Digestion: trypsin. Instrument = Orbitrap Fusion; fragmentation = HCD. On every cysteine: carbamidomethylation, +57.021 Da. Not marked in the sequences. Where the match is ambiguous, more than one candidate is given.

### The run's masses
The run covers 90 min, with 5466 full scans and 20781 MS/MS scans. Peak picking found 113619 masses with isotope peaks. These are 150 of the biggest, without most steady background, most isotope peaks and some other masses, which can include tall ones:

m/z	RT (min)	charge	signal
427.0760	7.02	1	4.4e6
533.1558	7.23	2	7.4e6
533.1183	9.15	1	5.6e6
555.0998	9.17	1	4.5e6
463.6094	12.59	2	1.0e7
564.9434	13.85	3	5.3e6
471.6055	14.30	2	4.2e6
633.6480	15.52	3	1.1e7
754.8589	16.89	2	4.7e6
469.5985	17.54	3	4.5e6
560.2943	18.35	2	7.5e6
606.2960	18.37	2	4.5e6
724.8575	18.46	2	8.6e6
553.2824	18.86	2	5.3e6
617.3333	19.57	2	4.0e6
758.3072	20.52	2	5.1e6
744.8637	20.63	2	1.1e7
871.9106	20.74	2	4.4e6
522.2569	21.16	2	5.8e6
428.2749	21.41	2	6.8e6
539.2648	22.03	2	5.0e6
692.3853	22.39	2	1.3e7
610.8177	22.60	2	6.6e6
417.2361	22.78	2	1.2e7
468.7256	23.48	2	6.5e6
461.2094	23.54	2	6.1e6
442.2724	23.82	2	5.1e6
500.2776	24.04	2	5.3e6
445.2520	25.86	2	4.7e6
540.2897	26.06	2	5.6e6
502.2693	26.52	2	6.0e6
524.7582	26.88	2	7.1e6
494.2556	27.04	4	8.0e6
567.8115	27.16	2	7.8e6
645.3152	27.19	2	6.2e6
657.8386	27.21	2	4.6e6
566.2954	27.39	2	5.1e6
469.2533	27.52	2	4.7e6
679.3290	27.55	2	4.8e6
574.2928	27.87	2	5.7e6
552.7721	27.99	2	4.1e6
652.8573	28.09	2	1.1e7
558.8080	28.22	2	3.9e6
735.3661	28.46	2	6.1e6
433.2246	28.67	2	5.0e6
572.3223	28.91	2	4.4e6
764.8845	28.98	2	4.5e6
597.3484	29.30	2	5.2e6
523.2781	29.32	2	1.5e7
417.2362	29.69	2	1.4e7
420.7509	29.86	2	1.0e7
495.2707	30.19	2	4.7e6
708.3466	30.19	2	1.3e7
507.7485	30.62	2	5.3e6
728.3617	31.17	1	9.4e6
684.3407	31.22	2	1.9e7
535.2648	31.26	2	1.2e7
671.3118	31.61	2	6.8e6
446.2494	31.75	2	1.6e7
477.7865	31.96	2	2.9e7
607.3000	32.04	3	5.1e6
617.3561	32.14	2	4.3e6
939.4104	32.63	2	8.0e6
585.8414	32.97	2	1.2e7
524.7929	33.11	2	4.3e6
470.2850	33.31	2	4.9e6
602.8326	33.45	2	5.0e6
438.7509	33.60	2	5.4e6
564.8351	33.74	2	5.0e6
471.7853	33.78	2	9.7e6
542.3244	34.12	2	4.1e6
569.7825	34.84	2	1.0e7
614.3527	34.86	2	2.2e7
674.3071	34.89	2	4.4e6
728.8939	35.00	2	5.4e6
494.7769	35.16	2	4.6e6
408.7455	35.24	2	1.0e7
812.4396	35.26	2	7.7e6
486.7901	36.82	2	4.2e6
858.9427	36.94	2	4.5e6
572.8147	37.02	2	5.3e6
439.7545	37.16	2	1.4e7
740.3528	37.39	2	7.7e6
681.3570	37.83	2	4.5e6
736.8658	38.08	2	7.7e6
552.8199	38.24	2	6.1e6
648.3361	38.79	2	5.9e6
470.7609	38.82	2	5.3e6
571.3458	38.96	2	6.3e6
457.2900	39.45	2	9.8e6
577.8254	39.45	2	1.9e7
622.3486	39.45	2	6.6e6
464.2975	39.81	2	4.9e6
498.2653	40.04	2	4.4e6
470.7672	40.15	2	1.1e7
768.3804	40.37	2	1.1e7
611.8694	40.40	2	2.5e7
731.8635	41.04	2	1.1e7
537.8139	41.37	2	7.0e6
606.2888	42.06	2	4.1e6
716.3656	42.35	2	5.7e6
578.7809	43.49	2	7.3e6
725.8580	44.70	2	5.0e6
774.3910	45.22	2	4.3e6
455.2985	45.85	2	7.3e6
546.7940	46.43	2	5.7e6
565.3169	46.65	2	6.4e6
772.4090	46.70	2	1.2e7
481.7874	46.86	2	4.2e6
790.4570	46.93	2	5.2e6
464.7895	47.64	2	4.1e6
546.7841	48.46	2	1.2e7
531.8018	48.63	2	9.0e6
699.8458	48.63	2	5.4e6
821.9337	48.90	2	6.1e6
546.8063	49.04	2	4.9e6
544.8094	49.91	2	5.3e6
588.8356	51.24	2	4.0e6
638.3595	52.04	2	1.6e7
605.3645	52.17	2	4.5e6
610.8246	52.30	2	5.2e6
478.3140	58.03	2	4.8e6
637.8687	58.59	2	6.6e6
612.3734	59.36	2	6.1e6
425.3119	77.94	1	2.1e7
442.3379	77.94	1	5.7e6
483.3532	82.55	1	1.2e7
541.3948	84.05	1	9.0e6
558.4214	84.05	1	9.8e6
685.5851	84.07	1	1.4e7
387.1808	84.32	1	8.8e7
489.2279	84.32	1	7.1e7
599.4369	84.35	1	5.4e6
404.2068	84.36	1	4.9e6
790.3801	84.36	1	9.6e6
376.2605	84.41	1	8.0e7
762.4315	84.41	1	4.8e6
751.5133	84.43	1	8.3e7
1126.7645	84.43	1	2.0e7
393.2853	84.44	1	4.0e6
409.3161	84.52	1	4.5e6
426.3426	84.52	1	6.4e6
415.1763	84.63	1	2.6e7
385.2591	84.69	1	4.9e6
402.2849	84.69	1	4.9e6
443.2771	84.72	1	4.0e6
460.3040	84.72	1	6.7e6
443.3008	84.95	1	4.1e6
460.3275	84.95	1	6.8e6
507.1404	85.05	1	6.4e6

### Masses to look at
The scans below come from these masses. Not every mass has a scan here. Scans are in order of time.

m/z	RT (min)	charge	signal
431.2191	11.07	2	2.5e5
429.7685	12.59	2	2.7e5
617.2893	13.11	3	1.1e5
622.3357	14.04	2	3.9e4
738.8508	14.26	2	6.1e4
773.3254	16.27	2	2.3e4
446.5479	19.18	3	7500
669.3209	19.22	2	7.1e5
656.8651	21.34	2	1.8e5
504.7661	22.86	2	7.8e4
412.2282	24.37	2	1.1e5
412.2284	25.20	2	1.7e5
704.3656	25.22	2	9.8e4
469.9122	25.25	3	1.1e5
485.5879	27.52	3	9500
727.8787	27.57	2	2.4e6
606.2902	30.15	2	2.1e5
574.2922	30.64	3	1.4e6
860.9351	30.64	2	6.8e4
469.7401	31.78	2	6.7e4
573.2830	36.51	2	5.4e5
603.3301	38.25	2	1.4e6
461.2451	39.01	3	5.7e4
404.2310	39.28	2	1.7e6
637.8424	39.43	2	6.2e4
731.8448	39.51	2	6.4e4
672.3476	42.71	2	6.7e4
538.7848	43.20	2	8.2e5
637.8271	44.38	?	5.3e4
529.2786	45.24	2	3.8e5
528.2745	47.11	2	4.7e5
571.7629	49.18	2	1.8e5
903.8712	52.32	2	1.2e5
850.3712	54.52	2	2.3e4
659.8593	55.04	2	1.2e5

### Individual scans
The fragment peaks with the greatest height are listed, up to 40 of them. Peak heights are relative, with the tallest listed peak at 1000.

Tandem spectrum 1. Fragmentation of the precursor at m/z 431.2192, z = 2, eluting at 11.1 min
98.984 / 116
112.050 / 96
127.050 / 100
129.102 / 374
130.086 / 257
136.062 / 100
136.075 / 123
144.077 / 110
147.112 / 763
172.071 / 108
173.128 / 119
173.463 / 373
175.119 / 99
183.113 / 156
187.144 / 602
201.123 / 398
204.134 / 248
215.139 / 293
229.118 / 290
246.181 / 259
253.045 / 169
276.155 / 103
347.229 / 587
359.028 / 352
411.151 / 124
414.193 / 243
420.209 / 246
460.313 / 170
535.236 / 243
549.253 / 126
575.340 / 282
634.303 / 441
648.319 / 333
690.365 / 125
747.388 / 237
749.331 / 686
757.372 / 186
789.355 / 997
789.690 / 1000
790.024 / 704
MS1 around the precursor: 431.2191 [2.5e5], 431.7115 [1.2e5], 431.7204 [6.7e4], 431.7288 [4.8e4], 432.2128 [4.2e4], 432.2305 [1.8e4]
Best match: NGDDITVK [near certain]
Ions assigned:
y(1): 147.112
y(2): 246.181
y(3): 347.229
y(4): 460.313
y(5): 575.340
y(6): 690.365
y(7): 747.388
b(2): 172.071
y(1)-H2O: 129.102
y(1)-NH3: 130.086
a(2): 144.077

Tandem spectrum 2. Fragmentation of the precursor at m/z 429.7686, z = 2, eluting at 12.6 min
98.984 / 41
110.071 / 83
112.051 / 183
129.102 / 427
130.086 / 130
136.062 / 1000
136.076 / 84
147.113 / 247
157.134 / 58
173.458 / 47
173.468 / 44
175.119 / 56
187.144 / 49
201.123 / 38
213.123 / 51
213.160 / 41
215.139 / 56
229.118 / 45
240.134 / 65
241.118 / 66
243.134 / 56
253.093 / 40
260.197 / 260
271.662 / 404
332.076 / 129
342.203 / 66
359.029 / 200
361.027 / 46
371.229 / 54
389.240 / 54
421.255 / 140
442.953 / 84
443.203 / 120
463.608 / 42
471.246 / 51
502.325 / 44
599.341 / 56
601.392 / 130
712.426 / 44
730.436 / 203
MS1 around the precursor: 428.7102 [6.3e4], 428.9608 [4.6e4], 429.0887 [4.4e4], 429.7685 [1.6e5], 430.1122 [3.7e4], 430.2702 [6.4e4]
Best match: KEVQ(+0.98)ILK [toss-up]; alternatively KEVELLK [long shot]; alternatively KEIEVLK [long shot]; alternatively KELIDIK [long shot]
The fragments do not clearly separate these candidates.
Ions assigned, taking the likeliest candidate:
y(1): 147.113
y(2): 260.197
y(4): 502.325
y(5): 601.392
y(6): 730.436
b(5): 599.341
b(6): 712.426
y(1)-H2O: 129.102
y(1)-NH3: 130.086
b(2)-H2O: 240.134
b(2)-NH3: 241.118
precursor-NH3++: 421.255
int VQ(+0.98)I: 342.203
int EVQ(+0.98)I: 471.246

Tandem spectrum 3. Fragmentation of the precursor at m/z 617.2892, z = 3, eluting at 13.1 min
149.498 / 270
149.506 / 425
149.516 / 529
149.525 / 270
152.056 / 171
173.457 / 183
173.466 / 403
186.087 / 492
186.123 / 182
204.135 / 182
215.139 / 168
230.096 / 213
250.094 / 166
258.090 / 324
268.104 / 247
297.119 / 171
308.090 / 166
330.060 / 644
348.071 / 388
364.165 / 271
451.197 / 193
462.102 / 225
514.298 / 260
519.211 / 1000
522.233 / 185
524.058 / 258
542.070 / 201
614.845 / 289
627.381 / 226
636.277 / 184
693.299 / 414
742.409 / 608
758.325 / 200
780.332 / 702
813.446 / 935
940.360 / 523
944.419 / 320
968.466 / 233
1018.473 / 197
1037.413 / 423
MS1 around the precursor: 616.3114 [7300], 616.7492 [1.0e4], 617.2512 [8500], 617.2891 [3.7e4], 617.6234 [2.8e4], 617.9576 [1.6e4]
Best match: KTNVAIDAPCSGNASCGK [near certain]
Ions assigned:
y(2): 204.135
y(3): 364.165
y(4): 451.197
y(5): 522.233
y(6): 636.277
y(7): 693.299
y(8): 780.332
y(9): 940.360
y(10): 1037.413
y(10)++: 519.211
b(5): 514.298
b(6): 627.381
b(7): 742.409
b(8): 813.446
y(2)-H2O: 186.123
int NA: 186.087
int PC-CO: 230.096
int PC: 258.090

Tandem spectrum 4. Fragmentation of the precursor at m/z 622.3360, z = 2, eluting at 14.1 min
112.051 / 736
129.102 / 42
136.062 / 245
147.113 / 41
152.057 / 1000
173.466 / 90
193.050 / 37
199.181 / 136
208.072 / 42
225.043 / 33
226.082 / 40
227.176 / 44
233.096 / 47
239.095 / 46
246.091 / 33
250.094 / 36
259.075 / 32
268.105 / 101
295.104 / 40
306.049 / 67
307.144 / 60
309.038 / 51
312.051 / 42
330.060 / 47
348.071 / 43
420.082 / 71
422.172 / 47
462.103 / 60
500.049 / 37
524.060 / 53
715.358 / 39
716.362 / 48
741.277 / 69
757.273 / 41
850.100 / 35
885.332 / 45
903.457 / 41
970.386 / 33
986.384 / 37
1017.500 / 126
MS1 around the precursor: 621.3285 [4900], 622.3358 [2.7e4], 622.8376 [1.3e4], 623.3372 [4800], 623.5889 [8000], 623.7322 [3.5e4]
Best match: IINGQQDLNTK [very likely]
Ions assigned:
y(1): 147.113
y(8): 903.457
y(9): 1017.500
b(2): 227.176
y(1)-H2O: 129.102
a(2): 199.181

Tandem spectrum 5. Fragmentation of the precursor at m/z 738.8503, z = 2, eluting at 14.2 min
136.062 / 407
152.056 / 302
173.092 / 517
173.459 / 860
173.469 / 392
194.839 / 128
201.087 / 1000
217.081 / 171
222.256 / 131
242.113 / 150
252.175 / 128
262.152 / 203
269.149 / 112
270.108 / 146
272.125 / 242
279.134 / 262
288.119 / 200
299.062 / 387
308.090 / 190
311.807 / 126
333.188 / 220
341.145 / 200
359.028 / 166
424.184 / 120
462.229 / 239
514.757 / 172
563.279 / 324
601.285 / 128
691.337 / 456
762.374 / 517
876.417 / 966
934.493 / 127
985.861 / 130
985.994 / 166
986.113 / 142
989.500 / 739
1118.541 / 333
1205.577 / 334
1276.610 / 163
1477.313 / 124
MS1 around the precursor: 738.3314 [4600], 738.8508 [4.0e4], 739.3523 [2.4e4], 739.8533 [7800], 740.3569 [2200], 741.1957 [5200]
Best match: AEASELNAQTEASR [near certain]
Ions assigned:
y(2): 262.152
y(3): 333.188
y(4): 462.229
y(5): 563.279
y(6): 691.337
y(7): 762.374
y(8): 876.417
y(9): 989.500
y(10): 1118.541
y(11): 1205.577
y(12): 1276.610
b(2): 201.087
b(3): 272.125
b(6): 601.285
b(4)-H2O: 341.145
a(2): 173.092
int SE: 217.081
int EAS-H2O: 270.108
int EAS: 288.119

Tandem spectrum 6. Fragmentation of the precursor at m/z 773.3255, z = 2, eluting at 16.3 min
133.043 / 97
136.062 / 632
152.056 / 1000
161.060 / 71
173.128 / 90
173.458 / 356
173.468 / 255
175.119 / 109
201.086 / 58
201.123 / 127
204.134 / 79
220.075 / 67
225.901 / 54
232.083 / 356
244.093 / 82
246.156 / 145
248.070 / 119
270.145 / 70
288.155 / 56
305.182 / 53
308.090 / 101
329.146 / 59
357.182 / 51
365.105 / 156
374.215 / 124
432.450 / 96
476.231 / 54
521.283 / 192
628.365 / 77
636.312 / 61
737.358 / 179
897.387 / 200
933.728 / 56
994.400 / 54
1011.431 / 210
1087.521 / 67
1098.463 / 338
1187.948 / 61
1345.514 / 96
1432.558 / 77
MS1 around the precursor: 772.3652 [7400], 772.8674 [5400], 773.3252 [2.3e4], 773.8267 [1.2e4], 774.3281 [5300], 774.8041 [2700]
Best match: ISSCSNCTDFQAR [near certain]
Ions assigned:
y(1): 175.119
y(2): 246.156
y(3): 374.215
y(4): 521.283
y(5): 636.312
y(6): 737.358
y(7): 897.387
y(8): 1011.431
y(9): 1098.463
y(11): 1345.514
y(12): 1432.558
b(2): 201.123
b(3): 288.155
y(8)-NH3: 994.400
b(3)-H2O: 270.145
a(2): 173.128
C(cam) immonium: 133.043

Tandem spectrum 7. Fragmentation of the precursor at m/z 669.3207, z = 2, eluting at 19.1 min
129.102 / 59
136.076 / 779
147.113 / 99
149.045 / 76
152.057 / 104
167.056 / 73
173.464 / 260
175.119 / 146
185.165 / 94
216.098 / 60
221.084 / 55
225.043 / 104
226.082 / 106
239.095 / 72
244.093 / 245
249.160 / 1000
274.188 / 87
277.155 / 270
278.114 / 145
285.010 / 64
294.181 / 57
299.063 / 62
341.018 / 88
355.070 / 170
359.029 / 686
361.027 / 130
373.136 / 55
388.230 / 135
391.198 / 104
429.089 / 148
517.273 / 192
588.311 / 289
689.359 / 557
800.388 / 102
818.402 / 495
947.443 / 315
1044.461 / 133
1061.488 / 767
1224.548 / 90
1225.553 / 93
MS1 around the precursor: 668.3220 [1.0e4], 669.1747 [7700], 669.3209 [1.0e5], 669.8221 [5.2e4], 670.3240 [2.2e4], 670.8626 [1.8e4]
Best match: LYNEETAENVR [near certain]
Ions assigned:
y(1): 175.119
y(2): 274.188
y(3): 388.230
y(4): 517.273
y(5): 588.311
y(6): 689.359
y(7): 818.402
y(8): 947.443
y(9): 1061.488
y(10): 1224.548
b(2): 277.155
b(3): 391.198
y(7)-H2O: 800.388
y(9)-NH3: 1044.461
a(2): 249.160
int NE-CO: 216.098
int NE-H2O: 226.082
int NE: 244.093
int YN: 278.114
int NEE: 373.136
Y immonium: 136.076
y(10) isotope: 1225.553

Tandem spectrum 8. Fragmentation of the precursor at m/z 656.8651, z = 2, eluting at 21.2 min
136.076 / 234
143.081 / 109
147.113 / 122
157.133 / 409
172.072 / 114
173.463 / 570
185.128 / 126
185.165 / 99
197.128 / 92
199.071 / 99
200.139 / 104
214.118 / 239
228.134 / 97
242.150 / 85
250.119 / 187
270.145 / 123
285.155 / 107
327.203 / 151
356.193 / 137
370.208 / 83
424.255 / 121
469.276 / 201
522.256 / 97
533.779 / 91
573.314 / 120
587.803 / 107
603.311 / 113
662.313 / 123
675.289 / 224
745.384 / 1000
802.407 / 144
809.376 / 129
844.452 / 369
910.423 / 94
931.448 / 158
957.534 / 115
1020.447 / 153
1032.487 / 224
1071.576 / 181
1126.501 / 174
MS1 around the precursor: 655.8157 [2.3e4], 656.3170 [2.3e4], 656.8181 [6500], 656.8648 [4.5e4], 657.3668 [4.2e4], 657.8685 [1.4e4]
Best match: AAVNIVPNSTGAAK [very likely]
Ions assigned:
y(1): 147.113
y(8): 745.384
y(9): 844.452
y(10): 957.534
y(11): 1071.576
b(2): 143.081
b(3): 242.150
b(4): 356.193
b(5): 469.276
y(2)-H2O: 200.139
int AVN: 285.155
int VNI: 327.203
int NIVP: 424.255

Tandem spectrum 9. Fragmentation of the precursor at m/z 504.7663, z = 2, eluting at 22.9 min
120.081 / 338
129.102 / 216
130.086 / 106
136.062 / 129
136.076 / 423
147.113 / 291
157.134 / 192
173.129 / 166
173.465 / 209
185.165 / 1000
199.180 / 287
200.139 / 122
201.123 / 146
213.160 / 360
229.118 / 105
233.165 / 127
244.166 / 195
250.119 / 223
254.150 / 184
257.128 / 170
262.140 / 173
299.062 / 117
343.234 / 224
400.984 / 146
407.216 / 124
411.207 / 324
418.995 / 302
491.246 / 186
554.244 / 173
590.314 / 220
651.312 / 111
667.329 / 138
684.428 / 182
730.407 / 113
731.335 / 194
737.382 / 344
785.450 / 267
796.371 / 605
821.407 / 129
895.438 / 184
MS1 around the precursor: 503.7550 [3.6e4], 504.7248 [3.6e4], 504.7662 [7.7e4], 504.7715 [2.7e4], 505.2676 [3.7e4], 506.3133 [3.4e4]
Best match: IVELYEDK [near certain]
Ions assigned:
y(1): 147.113
y(2): 262.140
y(4): 554.244
y(5): 667.329
y(6): 796.371
y(7): 895.438
b(2): 213.160
y(1)-H2O: 129.102
y(1)-NH3: 130.086
a(2): 185.165
Y immonium: 136.076

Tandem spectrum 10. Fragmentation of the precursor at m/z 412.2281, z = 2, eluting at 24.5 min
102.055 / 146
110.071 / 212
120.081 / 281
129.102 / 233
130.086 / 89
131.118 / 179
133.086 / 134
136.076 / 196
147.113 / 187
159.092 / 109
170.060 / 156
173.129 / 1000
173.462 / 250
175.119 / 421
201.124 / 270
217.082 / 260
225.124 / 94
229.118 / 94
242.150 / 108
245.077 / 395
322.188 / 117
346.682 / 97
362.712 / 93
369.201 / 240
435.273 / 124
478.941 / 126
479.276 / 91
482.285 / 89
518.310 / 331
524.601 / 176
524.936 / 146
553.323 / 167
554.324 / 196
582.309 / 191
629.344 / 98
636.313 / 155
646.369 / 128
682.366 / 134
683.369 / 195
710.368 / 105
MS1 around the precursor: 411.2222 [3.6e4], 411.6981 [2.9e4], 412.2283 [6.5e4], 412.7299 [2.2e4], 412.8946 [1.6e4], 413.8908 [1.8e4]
Best match: LAGM(+15.99)FLR [toss-up]; alternatively LGAPYFR [toss-up]
The fragments do not clearly separate these candidates.
Ions assigned, taking the likeliest candidate:
y(1): 175.119
y(3): 435.273
y(4): 582.309
y(6): 710.368
b(3): 242.150
y(4)-CH4SO: 518.310
y(6)-CH4SO: 646.369
F immonium: 120.081

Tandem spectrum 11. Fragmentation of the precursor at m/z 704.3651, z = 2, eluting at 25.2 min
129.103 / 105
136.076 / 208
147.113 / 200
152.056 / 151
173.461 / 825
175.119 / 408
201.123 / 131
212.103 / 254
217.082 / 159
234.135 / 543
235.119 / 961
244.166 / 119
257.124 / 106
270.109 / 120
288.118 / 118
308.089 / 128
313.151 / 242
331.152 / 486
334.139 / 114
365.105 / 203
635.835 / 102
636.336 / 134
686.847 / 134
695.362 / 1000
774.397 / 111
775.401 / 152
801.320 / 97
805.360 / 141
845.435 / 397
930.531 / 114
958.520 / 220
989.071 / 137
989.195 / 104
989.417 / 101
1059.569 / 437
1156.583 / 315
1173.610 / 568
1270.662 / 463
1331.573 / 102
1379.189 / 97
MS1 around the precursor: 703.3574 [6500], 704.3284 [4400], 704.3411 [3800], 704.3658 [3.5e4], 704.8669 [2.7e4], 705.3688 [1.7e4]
Best match: HPNTIALEEVER [near certain]
Ions assigned:
y(1): 175.119
y(6): 774.397
y(7): 845.435
y(8): 958.520
y(9): 1059.569
y(10): 1173.610
y(11): 1270.662
y(11)++: 635.835
b(2): 235.119
y(10)-NH3: 1156.583
b(3)-H2O: 331.152
precursor-H2O++: 695.362
int PN: 212.103
int PNT: 313.151
y(11)++ isotope: 636.336

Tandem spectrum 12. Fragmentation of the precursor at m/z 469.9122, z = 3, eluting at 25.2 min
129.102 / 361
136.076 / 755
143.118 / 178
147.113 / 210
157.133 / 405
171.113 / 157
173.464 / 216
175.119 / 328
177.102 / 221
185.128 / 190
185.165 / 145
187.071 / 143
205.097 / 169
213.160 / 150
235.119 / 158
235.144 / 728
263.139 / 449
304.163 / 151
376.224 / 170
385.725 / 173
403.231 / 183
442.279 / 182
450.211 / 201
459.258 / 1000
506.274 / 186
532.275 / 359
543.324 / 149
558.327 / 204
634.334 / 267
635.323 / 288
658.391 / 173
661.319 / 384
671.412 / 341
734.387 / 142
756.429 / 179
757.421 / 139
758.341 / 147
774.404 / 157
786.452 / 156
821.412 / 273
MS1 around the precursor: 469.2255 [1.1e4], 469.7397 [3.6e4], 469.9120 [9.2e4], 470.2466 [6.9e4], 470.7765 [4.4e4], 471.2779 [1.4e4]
Same neutral mass as scan 11, at another charge and at about the same time. Shared peaks include that scan's b(2), y(1) and y(6).
Best match: HPNTIALEEVER [near certain]
Ions assigned:
y(1): 175.119
y(2): 304.163
y(3): 403.231
y(4): 532.275
y(5): 661.319
y(6): 774.404
b(2): 235.119
b(4): 450.211
b(6): 634.334

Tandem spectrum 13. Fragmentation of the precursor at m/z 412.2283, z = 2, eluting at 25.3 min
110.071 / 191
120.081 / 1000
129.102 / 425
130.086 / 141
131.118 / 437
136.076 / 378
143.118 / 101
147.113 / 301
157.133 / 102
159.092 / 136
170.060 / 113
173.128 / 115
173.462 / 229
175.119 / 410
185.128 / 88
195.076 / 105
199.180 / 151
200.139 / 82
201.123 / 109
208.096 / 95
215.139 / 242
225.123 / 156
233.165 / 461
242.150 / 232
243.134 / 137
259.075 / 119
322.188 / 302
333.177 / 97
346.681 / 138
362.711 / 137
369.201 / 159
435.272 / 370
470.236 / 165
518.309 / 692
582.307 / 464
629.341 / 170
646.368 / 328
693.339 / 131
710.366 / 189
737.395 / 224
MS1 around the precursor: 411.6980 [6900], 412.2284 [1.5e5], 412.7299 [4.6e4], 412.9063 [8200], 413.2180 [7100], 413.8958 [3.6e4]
Best match: LAGM(+15.99)FLR [very likely]
Ions assigned:
y(1): 175.119
y(3): 435.272
y(4): 582.307
y(6): 710.366
b(2): 185.128
b(3): 242.150
y(4)-CH4SO: 518.309
y(6)-CH4SO: 646.368
y(6)-NH3: 693.339
a(2): 157.133
F immonium: 120.081

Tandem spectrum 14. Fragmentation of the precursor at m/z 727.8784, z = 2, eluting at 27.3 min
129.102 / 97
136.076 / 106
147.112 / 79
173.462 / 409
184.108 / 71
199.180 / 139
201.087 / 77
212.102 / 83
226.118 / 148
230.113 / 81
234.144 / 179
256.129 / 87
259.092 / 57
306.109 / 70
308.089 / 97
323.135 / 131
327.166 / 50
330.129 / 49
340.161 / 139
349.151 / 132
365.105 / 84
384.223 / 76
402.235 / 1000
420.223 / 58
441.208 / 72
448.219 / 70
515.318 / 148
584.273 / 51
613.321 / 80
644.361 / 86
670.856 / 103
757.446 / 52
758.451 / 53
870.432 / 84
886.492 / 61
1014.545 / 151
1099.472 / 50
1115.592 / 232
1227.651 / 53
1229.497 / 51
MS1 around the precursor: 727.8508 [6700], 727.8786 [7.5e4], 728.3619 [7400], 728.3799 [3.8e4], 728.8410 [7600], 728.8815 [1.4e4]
Best match: NPQTGAEIEIPASK [near certain]
Ions assigned:
y(1): 147.112
y(2): 234.144
y(4): 402.235
y(5): 515.318
y(6): 644.361
y(7): 757.446
y(8): 886.492
y(10): 1014.545
y(11): 1115.592
y(13)++: 670.856
b(2): 212.102
b(3): 340.161
b(4): 441.208
y(1)-H2O: 129.102
y(4)-H2O: 384.223
y(12)-H2O++: 613.321
b(3)-NH3: 323.135
a(2): 184.108
int AE: 201.087
int PQ: 226.118
int QT: 230.113
int PAS: 256.129
int PQT: 327.166

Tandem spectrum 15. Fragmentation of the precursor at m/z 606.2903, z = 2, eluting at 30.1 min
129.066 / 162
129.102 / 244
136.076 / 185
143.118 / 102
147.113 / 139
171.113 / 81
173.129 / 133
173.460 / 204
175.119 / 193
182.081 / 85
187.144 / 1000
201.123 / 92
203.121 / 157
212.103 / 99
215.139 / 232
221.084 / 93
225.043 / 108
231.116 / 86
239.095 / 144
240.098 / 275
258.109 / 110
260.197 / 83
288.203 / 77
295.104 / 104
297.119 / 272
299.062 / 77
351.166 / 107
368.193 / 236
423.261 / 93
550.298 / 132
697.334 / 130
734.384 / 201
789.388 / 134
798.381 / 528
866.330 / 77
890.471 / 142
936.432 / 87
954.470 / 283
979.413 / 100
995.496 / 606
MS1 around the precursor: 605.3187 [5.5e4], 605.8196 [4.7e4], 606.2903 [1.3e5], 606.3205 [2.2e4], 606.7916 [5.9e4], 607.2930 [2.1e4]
Best match: EQGVTM(+15.99)DFIR [near certain]
Ions assigned:
y(1): 175.119
y(2): 288.203
y(4): 550.298
y(5): 697.334
y(6): 798.381
y(8): 954.470
b(2): 258.109
y(6)-CH4SO: 734.384
y(8)-CH4SO: 890.471
b(2)-H2O: 240.098
b(3)-H2O: 297.119

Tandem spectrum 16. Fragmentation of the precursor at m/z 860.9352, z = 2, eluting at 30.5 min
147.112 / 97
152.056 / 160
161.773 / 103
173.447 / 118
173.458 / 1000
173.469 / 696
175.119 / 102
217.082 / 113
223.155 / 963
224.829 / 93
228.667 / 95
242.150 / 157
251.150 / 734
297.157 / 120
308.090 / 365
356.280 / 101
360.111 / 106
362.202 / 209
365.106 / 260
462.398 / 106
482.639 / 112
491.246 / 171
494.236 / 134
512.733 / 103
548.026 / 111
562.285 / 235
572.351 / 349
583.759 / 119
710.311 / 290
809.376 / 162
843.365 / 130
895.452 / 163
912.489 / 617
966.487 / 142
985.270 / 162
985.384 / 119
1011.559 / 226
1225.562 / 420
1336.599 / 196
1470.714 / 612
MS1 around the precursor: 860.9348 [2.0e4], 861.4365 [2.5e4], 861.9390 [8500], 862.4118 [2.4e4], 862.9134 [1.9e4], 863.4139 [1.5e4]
Best match: HIGADTDVPAGDIGVGAR [very likely]
Ions assigned:
y(1): 175.119
y(6): 572.351
y(10): 912.489
y(11): 1011.559
y(16): 1470.714
b(2): 251.150
b(5): 494.236
b(7): 710.311
b(8): 809.376
a(2): 223.155
int DT: 217.082
int IGA: 242.150

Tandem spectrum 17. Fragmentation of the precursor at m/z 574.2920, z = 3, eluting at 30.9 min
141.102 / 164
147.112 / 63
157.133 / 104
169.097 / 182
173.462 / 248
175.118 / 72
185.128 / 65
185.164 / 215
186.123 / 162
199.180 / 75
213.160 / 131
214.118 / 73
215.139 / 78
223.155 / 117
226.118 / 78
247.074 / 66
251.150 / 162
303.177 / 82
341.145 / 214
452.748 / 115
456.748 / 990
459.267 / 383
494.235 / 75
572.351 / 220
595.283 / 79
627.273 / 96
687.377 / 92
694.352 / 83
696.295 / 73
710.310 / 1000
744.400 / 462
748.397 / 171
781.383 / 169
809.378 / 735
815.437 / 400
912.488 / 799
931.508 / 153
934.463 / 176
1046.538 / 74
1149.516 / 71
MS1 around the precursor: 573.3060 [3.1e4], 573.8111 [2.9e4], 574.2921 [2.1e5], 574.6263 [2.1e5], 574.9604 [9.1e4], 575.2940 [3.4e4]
Same neutral mass as scan 16, in a different charge state and at about the same time. Shared peaks include that scan's b(2), b(5), b(7), b(8), y(1), y(6) and y(10).
Best match: HIGADTDVPAGDIGVGAR [near certain]
Ions assigned:
y(1): 175.118
y(3): 303.177
y(5): 459.267
y(6): 572.351
y(7): 687.377
y(8): 744.400
y(9): 815.437
y(10): 912.488
y(10)++: 456.748
b(2): 251.150
b(5): 494.235
b(6): 595.283
b(7): 710.310
b(8): 809.378
b(12): 1149.516
a(2): 223.155
a(8): 781.383
int PA-CO: 141.102
int PA: 169.097
int GVG: 214.118
int PAG: 226.118
int PAGD: 341.145

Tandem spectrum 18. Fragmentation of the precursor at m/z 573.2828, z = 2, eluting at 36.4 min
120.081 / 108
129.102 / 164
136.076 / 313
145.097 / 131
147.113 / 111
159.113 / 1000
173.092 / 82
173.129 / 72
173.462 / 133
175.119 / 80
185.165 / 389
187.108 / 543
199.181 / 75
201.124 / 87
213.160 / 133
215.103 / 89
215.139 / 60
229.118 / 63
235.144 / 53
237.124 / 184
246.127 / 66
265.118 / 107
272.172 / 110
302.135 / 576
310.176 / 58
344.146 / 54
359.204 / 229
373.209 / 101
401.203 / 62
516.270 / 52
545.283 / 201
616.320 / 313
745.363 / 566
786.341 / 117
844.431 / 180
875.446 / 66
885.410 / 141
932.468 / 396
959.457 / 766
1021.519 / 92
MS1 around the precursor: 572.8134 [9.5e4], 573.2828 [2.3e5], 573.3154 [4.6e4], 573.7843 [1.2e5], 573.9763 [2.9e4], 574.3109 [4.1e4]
Best match: SVDVEAWSPR [near certain]
Ions assigned:
y(1): 175.119
y(2): 272.172
y(3): 359.204
y(4): 545.283
y(5): 616.320
y(6): 745.363
y(7): 844.431
y(8): 959.457
b(2): 187.108
b(3): 302.135
b(4): 401.203
a(2): 159.113
a(4): 373.209
int VE-CO: 201.124
int VD: 215.103
int VE: 229.118
int DVE: 344.146

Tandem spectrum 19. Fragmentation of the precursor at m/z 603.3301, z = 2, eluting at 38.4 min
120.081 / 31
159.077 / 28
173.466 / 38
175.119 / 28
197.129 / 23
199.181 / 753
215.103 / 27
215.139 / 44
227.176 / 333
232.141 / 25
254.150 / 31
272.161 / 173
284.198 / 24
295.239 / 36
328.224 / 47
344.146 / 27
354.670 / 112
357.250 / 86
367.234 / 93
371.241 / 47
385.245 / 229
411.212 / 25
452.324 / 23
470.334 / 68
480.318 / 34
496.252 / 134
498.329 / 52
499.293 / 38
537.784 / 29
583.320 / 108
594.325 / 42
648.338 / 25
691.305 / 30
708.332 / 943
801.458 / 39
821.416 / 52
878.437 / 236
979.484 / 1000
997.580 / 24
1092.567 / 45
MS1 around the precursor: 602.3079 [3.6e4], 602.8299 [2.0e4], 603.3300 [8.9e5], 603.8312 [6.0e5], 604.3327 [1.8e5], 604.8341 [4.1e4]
Best match: IITGLPDTYGR [toss-up]; alternatively ILTGLPDTYGR [toss-up]
These differ only by I and L, which have the same mass.
Ions assigned, taking the likeliest candidate:
y(1): 175.119
y(2): 232.141
y(4): 496.252
y(6): 708.332
y(6)++: 354.670
y(7): 821.416
y(7)++: 411.212
y(8): 878.437
y(9): 979.484
y(10): 1092.567
b(2): 227.176
b(3): 328.224
b(4): 385.245
b(5): 498.329
y(6)-NH3: 691.305
y(10)-H2O++: 537.784
b(4)-H2O: 367.234
b(5)-H2O: 480.318
a(2): 199.181
a(4): 357.250
a(5): 470.334
precursor-H2O++: 594.325
int TG: 159.077
int IT-H2O: 197.129
int IT: 215.139
int ITG-H2O: 254.150
int ITG: 272.161

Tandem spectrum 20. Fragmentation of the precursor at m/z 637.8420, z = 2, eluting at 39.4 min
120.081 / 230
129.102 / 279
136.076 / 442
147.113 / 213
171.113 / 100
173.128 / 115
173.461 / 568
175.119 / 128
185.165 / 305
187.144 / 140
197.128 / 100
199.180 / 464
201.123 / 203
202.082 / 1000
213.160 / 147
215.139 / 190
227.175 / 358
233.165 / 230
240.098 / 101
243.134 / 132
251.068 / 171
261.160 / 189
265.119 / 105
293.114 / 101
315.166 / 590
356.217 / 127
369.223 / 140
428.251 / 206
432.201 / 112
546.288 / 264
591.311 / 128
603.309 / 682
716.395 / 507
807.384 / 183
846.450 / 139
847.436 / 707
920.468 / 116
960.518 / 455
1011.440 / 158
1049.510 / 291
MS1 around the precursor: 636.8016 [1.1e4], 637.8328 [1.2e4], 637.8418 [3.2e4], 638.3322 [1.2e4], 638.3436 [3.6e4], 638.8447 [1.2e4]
Best match: SNIIMIGPTGSGK [very likely]
Ions assigned:
y(1): 147.113
y(6): 546.288
y(7): 603.309
y(8): 716.395
y(9): 847.436
y(10): 960.518
b(2): 202.082
b(3): 315.166
b(4): 428.251
y(1)-H2O: 129.102
int IG: 171.113
int II-CO: 199.180
int II: 227.175

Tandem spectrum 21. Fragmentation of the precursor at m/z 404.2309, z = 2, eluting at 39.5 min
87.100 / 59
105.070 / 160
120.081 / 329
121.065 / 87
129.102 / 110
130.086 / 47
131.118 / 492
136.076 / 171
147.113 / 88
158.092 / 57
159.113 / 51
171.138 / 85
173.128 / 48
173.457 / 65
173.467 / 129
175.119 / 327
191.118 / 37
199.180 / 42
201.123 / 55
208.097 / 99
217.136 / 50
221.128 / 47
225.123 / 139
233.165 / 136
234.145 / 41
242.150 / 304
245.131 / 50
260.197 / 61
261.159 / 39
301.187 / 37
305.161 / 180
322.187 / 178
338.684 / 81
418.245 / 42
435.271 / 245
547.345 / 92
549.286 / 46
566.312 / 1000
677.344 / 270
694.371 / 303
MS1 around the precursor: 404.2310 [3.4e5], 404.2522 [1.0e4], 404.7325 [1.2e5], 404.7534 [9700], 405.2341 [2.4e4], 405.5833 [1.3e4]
Compared with scan 13, this peptide measures about 15.99 Da lighter. The peaks in common include scan 13's b(3), y(1) and y(3). Moved by the same mass: scan 13's y(4) to 566.312, y(6) to 694.371.
Best match: LAGMFLR [likely]
Ions assigned:
y(1): 175.119
y(3): 435.271
y(4): 566.312
y(6): 694.371
b(3): 242.150
y(1)-NH3: 158.092
y(3)-NH3: 418.245
y(4)-NH3: 549.286
y(6)-NH3: 677.344
int FL-CO: 233.165
int FL: 261.159
F immonium: 120.081

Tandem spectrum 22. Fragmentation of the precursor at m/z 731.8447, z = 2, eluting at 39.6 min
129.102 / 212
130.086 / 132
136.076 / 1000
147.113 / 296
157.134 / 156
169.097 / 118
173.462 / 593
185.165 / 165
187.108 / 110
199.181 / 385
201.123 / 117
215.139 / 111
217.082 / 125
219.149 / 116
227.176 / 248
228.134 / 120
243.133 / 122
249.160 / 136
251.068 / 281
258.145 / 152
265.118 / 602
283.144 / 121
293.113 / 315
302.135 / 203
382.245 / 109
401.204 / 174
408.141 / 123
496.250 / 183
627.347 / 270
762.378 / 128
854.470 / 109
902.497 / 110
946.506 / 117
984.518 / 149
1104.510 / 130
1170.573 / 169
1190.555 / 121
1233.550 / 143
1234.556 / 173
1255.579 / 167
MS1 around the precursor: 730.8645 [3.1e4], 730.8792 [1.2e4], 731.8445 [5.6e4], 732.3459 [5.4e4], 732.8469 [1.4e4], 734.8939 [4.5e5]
Best match: YEDSNNLGTSHLL [likely]
Ions assigned:
y(3): 382.245
y(6): 627.347
y(8): 854.470
y(11): 1170.573
b(2): 293.113
b(3): 408.141
y(2)-H2O: 227.176
a(2): 265.118
Y immonium: 136.076

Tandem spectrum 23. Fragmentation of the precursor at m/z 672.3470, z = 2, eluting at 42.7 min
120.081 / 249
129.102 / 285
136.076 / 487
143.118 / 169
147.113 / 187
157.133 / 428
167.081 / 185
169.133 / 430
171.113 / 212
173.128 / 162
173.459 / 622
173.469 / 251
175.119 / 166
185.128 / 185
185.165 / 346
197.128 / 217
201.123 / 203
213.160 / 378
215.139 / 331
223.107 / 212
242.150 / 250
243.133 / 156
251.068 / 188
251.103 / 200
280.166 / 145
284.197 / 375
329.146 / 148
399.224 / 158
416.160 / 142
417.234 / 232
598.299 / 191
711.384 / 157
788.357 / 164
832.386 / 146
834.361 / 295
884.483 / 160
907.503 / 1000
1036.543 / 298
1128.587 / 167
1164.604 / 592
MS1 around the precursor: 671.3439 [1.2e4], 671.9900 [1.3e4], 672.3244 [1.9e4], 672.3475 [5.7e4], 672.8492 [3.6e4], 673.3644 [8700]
Best match: IVAVEPASCPSLT [very likely]
Ions assigned:
y(4): 417.234
y(8): 832.386
b(2): 213.160
b(3): 284.197
y(2)-H2O: 215.139
y(4)-H2O: 399.224
a(2): 185.165

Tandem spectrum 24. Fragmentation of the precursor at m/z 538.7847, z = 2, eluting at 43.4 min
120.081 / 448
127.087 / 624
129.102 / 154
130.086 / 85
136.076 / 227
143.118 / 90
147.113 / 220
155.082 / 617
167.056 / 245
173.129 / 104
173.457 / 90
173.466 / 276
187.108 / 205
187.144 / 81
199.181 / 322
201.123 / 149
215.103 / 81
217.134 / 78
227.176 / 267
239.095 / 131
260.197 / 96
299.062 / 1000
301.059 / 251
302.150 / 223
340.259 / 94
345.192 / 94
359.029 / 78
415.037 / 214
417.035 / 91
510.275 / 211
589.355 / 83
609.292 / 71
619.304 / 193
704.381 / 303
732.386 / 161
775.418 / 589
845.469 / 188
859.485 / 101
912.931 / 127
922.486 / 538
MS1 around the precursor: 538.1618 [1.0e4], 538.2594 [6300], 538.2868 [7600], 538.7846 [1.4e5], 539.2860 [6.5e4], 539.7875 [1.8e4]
Best match: GPFADESLLK [near certain]
Ions assigned:
y(1): 147.113
y(2): 260.197
y(5): 589.355
y(6): 704.381
y(7): 775.418
y(8): 922.486
y(9)++: 510.275
b(2): 155.082
b(3): 302.150
y(1)-H2O: 129.102
y(1)-NH3: 130.086
a(2): 127.087
int SL-CO: 173.129
int LL-CO: 199.181
int SL: 201.123
int LL: 227.176
F immonium: 120.081

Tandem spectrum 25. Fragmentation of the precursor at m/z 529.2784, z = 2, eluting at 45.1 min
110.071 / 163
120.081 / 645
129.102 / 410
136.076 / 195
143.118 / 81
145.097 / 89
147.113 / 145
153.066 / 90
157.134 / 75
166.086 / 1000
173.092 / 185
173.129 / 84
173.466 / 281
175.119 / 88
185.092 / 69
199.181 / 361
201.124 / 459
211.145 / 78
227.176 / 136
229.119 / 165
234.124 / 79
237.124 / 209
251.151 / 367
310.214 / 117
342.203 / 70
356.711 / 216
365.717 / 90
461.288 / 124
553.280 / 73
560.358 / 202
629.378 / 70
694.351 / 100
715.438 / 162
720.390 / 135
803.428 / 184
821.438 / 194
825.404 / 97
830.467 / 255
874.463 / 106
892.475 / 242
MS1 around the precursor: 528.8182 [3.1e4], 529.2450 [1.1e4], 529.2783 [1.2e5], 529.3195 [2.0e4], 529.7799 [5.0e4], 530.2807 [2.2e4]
Best match: LHPLVCTAF [very likely]; alternatively IHPLVCTAF [long shot]
These differ only by I and L, which have the same mass.
Ions assigned, taking the likeliest candidate:
y(1): 166.086
y(2): 237.124
b(2): 251.151
b(4): 461.288
b(5): 560.358
b(6): 720.390
b(7): 821.438
b(8): 892.475
b(7)-H2O: 803.428
b(8)-H2O: 874.463
int TA-CO: 145.097
int TA: 173.092
int PL: 211.145
int PLV: 310.214
H immonium: 110.071
F immonium: 120.081

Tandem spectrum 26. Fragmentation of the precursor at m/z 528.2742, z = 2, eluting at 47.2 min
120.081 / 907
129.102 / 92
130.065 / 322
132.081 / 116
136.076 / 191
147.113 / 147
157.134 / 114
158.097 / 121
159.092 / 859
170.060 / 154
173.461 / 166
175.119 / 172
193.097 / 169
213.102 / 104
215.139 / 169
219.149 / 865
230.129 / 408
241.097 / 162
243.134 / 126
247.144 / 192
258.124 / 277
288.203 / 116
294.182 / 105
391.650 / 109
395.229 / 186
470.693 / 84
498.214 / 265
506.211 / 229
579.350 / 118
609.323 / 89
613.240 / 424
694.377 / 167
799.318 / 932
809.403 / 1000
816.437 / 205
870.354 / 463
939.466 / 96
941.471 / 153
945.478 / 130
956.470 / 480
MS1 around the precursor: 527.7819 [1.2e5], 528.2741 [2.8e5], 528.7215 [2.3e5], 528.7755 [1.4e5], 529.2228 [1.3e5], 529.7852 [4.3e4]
Best match: VFDDAITFK [very likely]
Ions assigned:
y(1): 147.113
y(2): 294.182
y(3): 395.229
y(5): 579.350
y(6): 694.377
y(7): 809.403
y(8): 956.470
b(2): 247.144
y(1)-H2O: 129.102
a(2): 219.149
F immonium: 120.081
Apparently also in the isolation window: WAWDCYR, 2+, precursor 528.72. Ions: y(1) 175.119, b(2) 258.124, y(3) 498.214, y(4) 613.240, y(5) 799.318, y(6) 870.354

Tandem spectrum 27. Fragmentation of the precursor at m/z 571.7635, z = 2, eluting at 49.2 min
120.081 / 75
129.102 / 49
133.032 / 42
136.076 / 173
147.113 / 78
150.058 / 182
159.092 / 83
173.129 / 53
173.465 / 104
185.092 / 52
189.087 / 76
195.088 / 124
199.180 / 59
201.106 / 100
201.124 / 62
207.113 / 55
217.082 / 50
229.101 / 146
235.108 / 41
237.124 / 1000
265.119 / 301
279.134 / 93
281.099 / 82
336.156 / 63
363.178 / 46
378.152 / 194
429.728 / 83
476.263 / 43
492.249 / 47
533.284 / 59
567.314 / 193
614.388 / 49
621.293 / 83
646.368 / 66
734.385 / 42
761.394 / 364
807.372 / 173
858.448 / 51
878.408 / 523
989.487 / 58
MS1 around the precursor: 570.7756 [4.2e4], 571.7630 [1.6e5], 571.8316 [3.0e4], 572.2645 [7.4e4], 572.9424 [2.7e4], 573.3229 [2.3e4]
Best match: TYAWEDMVK [near certain]
Ions assigned:
y(1): 147.113
y(4): 492.249
y(5): 621.293
y(6): 807.372
y(7): 878.408
b(2): 265.119
b(3): 336.156
y(1)-H2O: 129.102
a(2): 237.124
int YA-CO: 207.113
int YA: 235.108
Y immonium: 136.076
W immonium: 159.092

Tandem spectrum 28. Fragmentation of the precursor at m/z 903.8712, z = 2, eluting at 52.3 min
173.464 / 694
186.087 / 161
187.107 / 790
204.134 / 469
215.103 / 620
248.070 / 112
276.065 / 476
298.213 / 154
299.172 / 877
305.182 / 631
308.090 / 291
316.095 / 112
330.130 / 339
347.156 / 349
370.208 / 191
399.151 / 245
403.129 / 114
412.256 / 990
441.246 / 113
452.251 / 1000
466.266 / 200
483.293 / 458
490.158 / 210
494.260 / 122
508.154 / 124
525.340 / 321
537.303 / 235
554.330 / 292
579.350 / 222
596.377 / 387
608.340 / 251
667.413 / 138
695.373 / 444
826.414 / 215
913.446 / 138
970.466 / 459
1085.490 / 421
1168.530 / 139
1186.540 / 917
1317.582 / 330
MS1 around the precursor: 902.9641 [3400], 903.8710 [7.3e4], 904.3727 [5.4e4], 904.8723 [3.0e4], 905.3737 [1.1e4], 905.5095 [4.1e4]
Best match: DVDCMTN(+0.98)GSM(+15.99)AGVFTGK [near certain]
Ions assigned:
y(2): 204.134
y(3): 305.182
y(4): 452.251
y(6): 608.340
y(8): 826.414
y(9): 913.446
y(10): 970.466
y(11): 1085.490
y(12): 1186.540
y(13): 1317.582
b(2): 215.103
b(3): 330.130
b(4): 490.158
y(12)-H2O: 1168.530
a(2): 187.107
int DC-CO: 248.070
int DC: 276.065
int DCMT: 508.154

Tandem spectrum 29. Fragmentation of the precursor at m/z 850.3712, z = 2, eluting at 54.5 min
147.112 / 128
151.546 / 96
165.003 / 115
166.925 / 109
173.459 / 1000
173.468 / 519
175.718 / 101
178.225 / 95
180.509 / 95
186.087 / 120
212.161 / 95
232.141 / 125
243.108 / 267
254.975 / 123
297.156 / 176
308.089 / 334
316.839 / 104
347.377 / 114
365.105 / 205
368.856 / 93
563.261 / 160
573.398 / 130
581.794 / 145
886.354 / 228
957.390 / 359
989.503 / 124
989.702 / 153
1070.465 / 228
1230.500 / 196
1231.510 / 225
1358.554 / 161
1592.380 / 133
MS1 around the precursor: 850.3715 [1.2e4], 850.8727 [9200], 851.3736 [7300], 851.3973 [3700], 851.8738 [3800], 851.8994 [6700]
Best match: ANGVQCLACYMEAGR [near certain]
Ions assigned:
y(2): 232.141
y(5): 563.261
y(7): 886.354
y(8): 957.390
y(9): 1070.465
y(10): 1230.500
y(11): 1358.554
b(2): 186.087
b(3): 243.108
y(10) isotope: 1231.510

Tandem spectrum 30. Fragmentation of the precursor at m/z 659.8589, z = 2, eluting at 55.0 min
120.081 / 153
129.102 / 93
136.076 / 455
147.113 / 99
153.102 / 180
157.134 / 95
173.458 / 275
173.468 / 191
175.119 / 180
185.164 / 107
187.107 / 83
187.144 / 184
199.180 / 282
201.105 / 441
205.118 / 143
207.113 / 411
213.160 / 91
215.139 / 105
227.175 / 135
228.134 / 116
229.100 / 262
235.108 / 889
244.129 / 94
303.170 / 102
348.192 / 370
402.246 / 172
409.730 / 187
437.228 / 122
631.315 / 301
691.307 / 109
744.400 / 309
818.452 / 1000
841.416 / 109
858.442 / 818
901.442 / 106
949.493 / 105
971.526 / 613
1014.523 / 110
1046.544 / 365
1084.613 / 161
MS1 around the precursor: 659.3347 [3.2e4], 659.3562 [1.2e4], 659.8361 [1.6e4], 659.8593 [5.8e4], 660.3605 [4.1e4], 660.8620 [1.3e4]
Best match: YAIINLNDLNR [near certain]
Ions assigned:
y(1): 175.119
y(3): 402.246
y(5): 631.315
y(6): 744.400
y(7): 858.442
y(8): 971.526
y(9): 1084.613
b(2): 235.108
b(3): 348.192
y(7)-NH3: 841.416
a(2): 207.113
int II-CO: 199.180
int II: 227.175
int IN: 228.134
Y immonium: 136.076

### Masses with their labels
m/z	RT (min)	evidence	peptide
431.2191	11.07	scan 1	NGDDITVK
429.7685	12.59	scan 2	KEVQ(+0.98)ILK (uncertain)
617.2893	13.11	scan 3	KTNVAIDAPCSGNASCGK
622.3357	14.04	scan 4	IINGQQDLNTK
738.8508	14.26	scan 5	AEASELNAQTEASR
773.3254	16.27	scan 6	ISSCSNCTDFQAR
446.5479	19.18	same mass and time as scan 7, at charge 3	LYNEETAENVR
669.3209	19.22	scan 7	LYNEETAENVR
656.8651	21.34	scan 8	AAVNIVPNSTGAAK
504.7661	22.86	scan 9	IVELYEDK
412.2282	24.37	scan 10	LAGM(+15.99)FLR (uncertain)
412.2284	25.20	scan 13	LAGM(+15.99)FLR
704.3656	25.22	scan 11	HPNTIALEEVER
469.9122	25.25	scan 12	HPNTIALEEVER
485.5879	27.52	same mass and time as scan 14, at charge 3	NPQTGAEIEIPASK
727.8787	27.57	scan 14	NPQTGAEIEIPASK
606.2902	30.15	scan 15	EQGVTM(+15.99)DFIR
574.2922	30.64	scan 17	HIGADTDVPAGDIGVGAR
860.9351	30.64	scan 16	HIGADTDVPAGDIGVGAR
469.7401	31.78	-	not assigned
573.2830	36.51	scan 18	SVDVEAWSPR
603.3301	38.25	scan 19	IITGLPDTYGR (I or L uncertain)
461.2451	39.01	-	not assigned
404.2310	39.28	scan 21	LAGMFLR (uncertain)
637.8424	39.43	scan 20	SNIIMIGPTGSGK
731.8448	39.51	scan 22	YEDSNNLGTSHLL (uncertain)
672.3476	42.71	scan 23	IVAVEPASCPSLT
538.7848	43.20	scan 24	GPFADESLLK
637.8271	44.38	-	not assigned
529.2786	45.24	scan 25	LHPLVCTAF
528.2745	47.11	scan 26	VFDDAITFK
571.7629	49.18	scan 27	TYAWEDMVK
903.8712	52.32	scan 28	DVDCMTN(+0.98)GSM(+15.99)AGVFTGK
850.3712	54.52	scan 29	ANGVQCLACYMEAGR
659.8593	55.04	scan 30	YAIINLNDLNR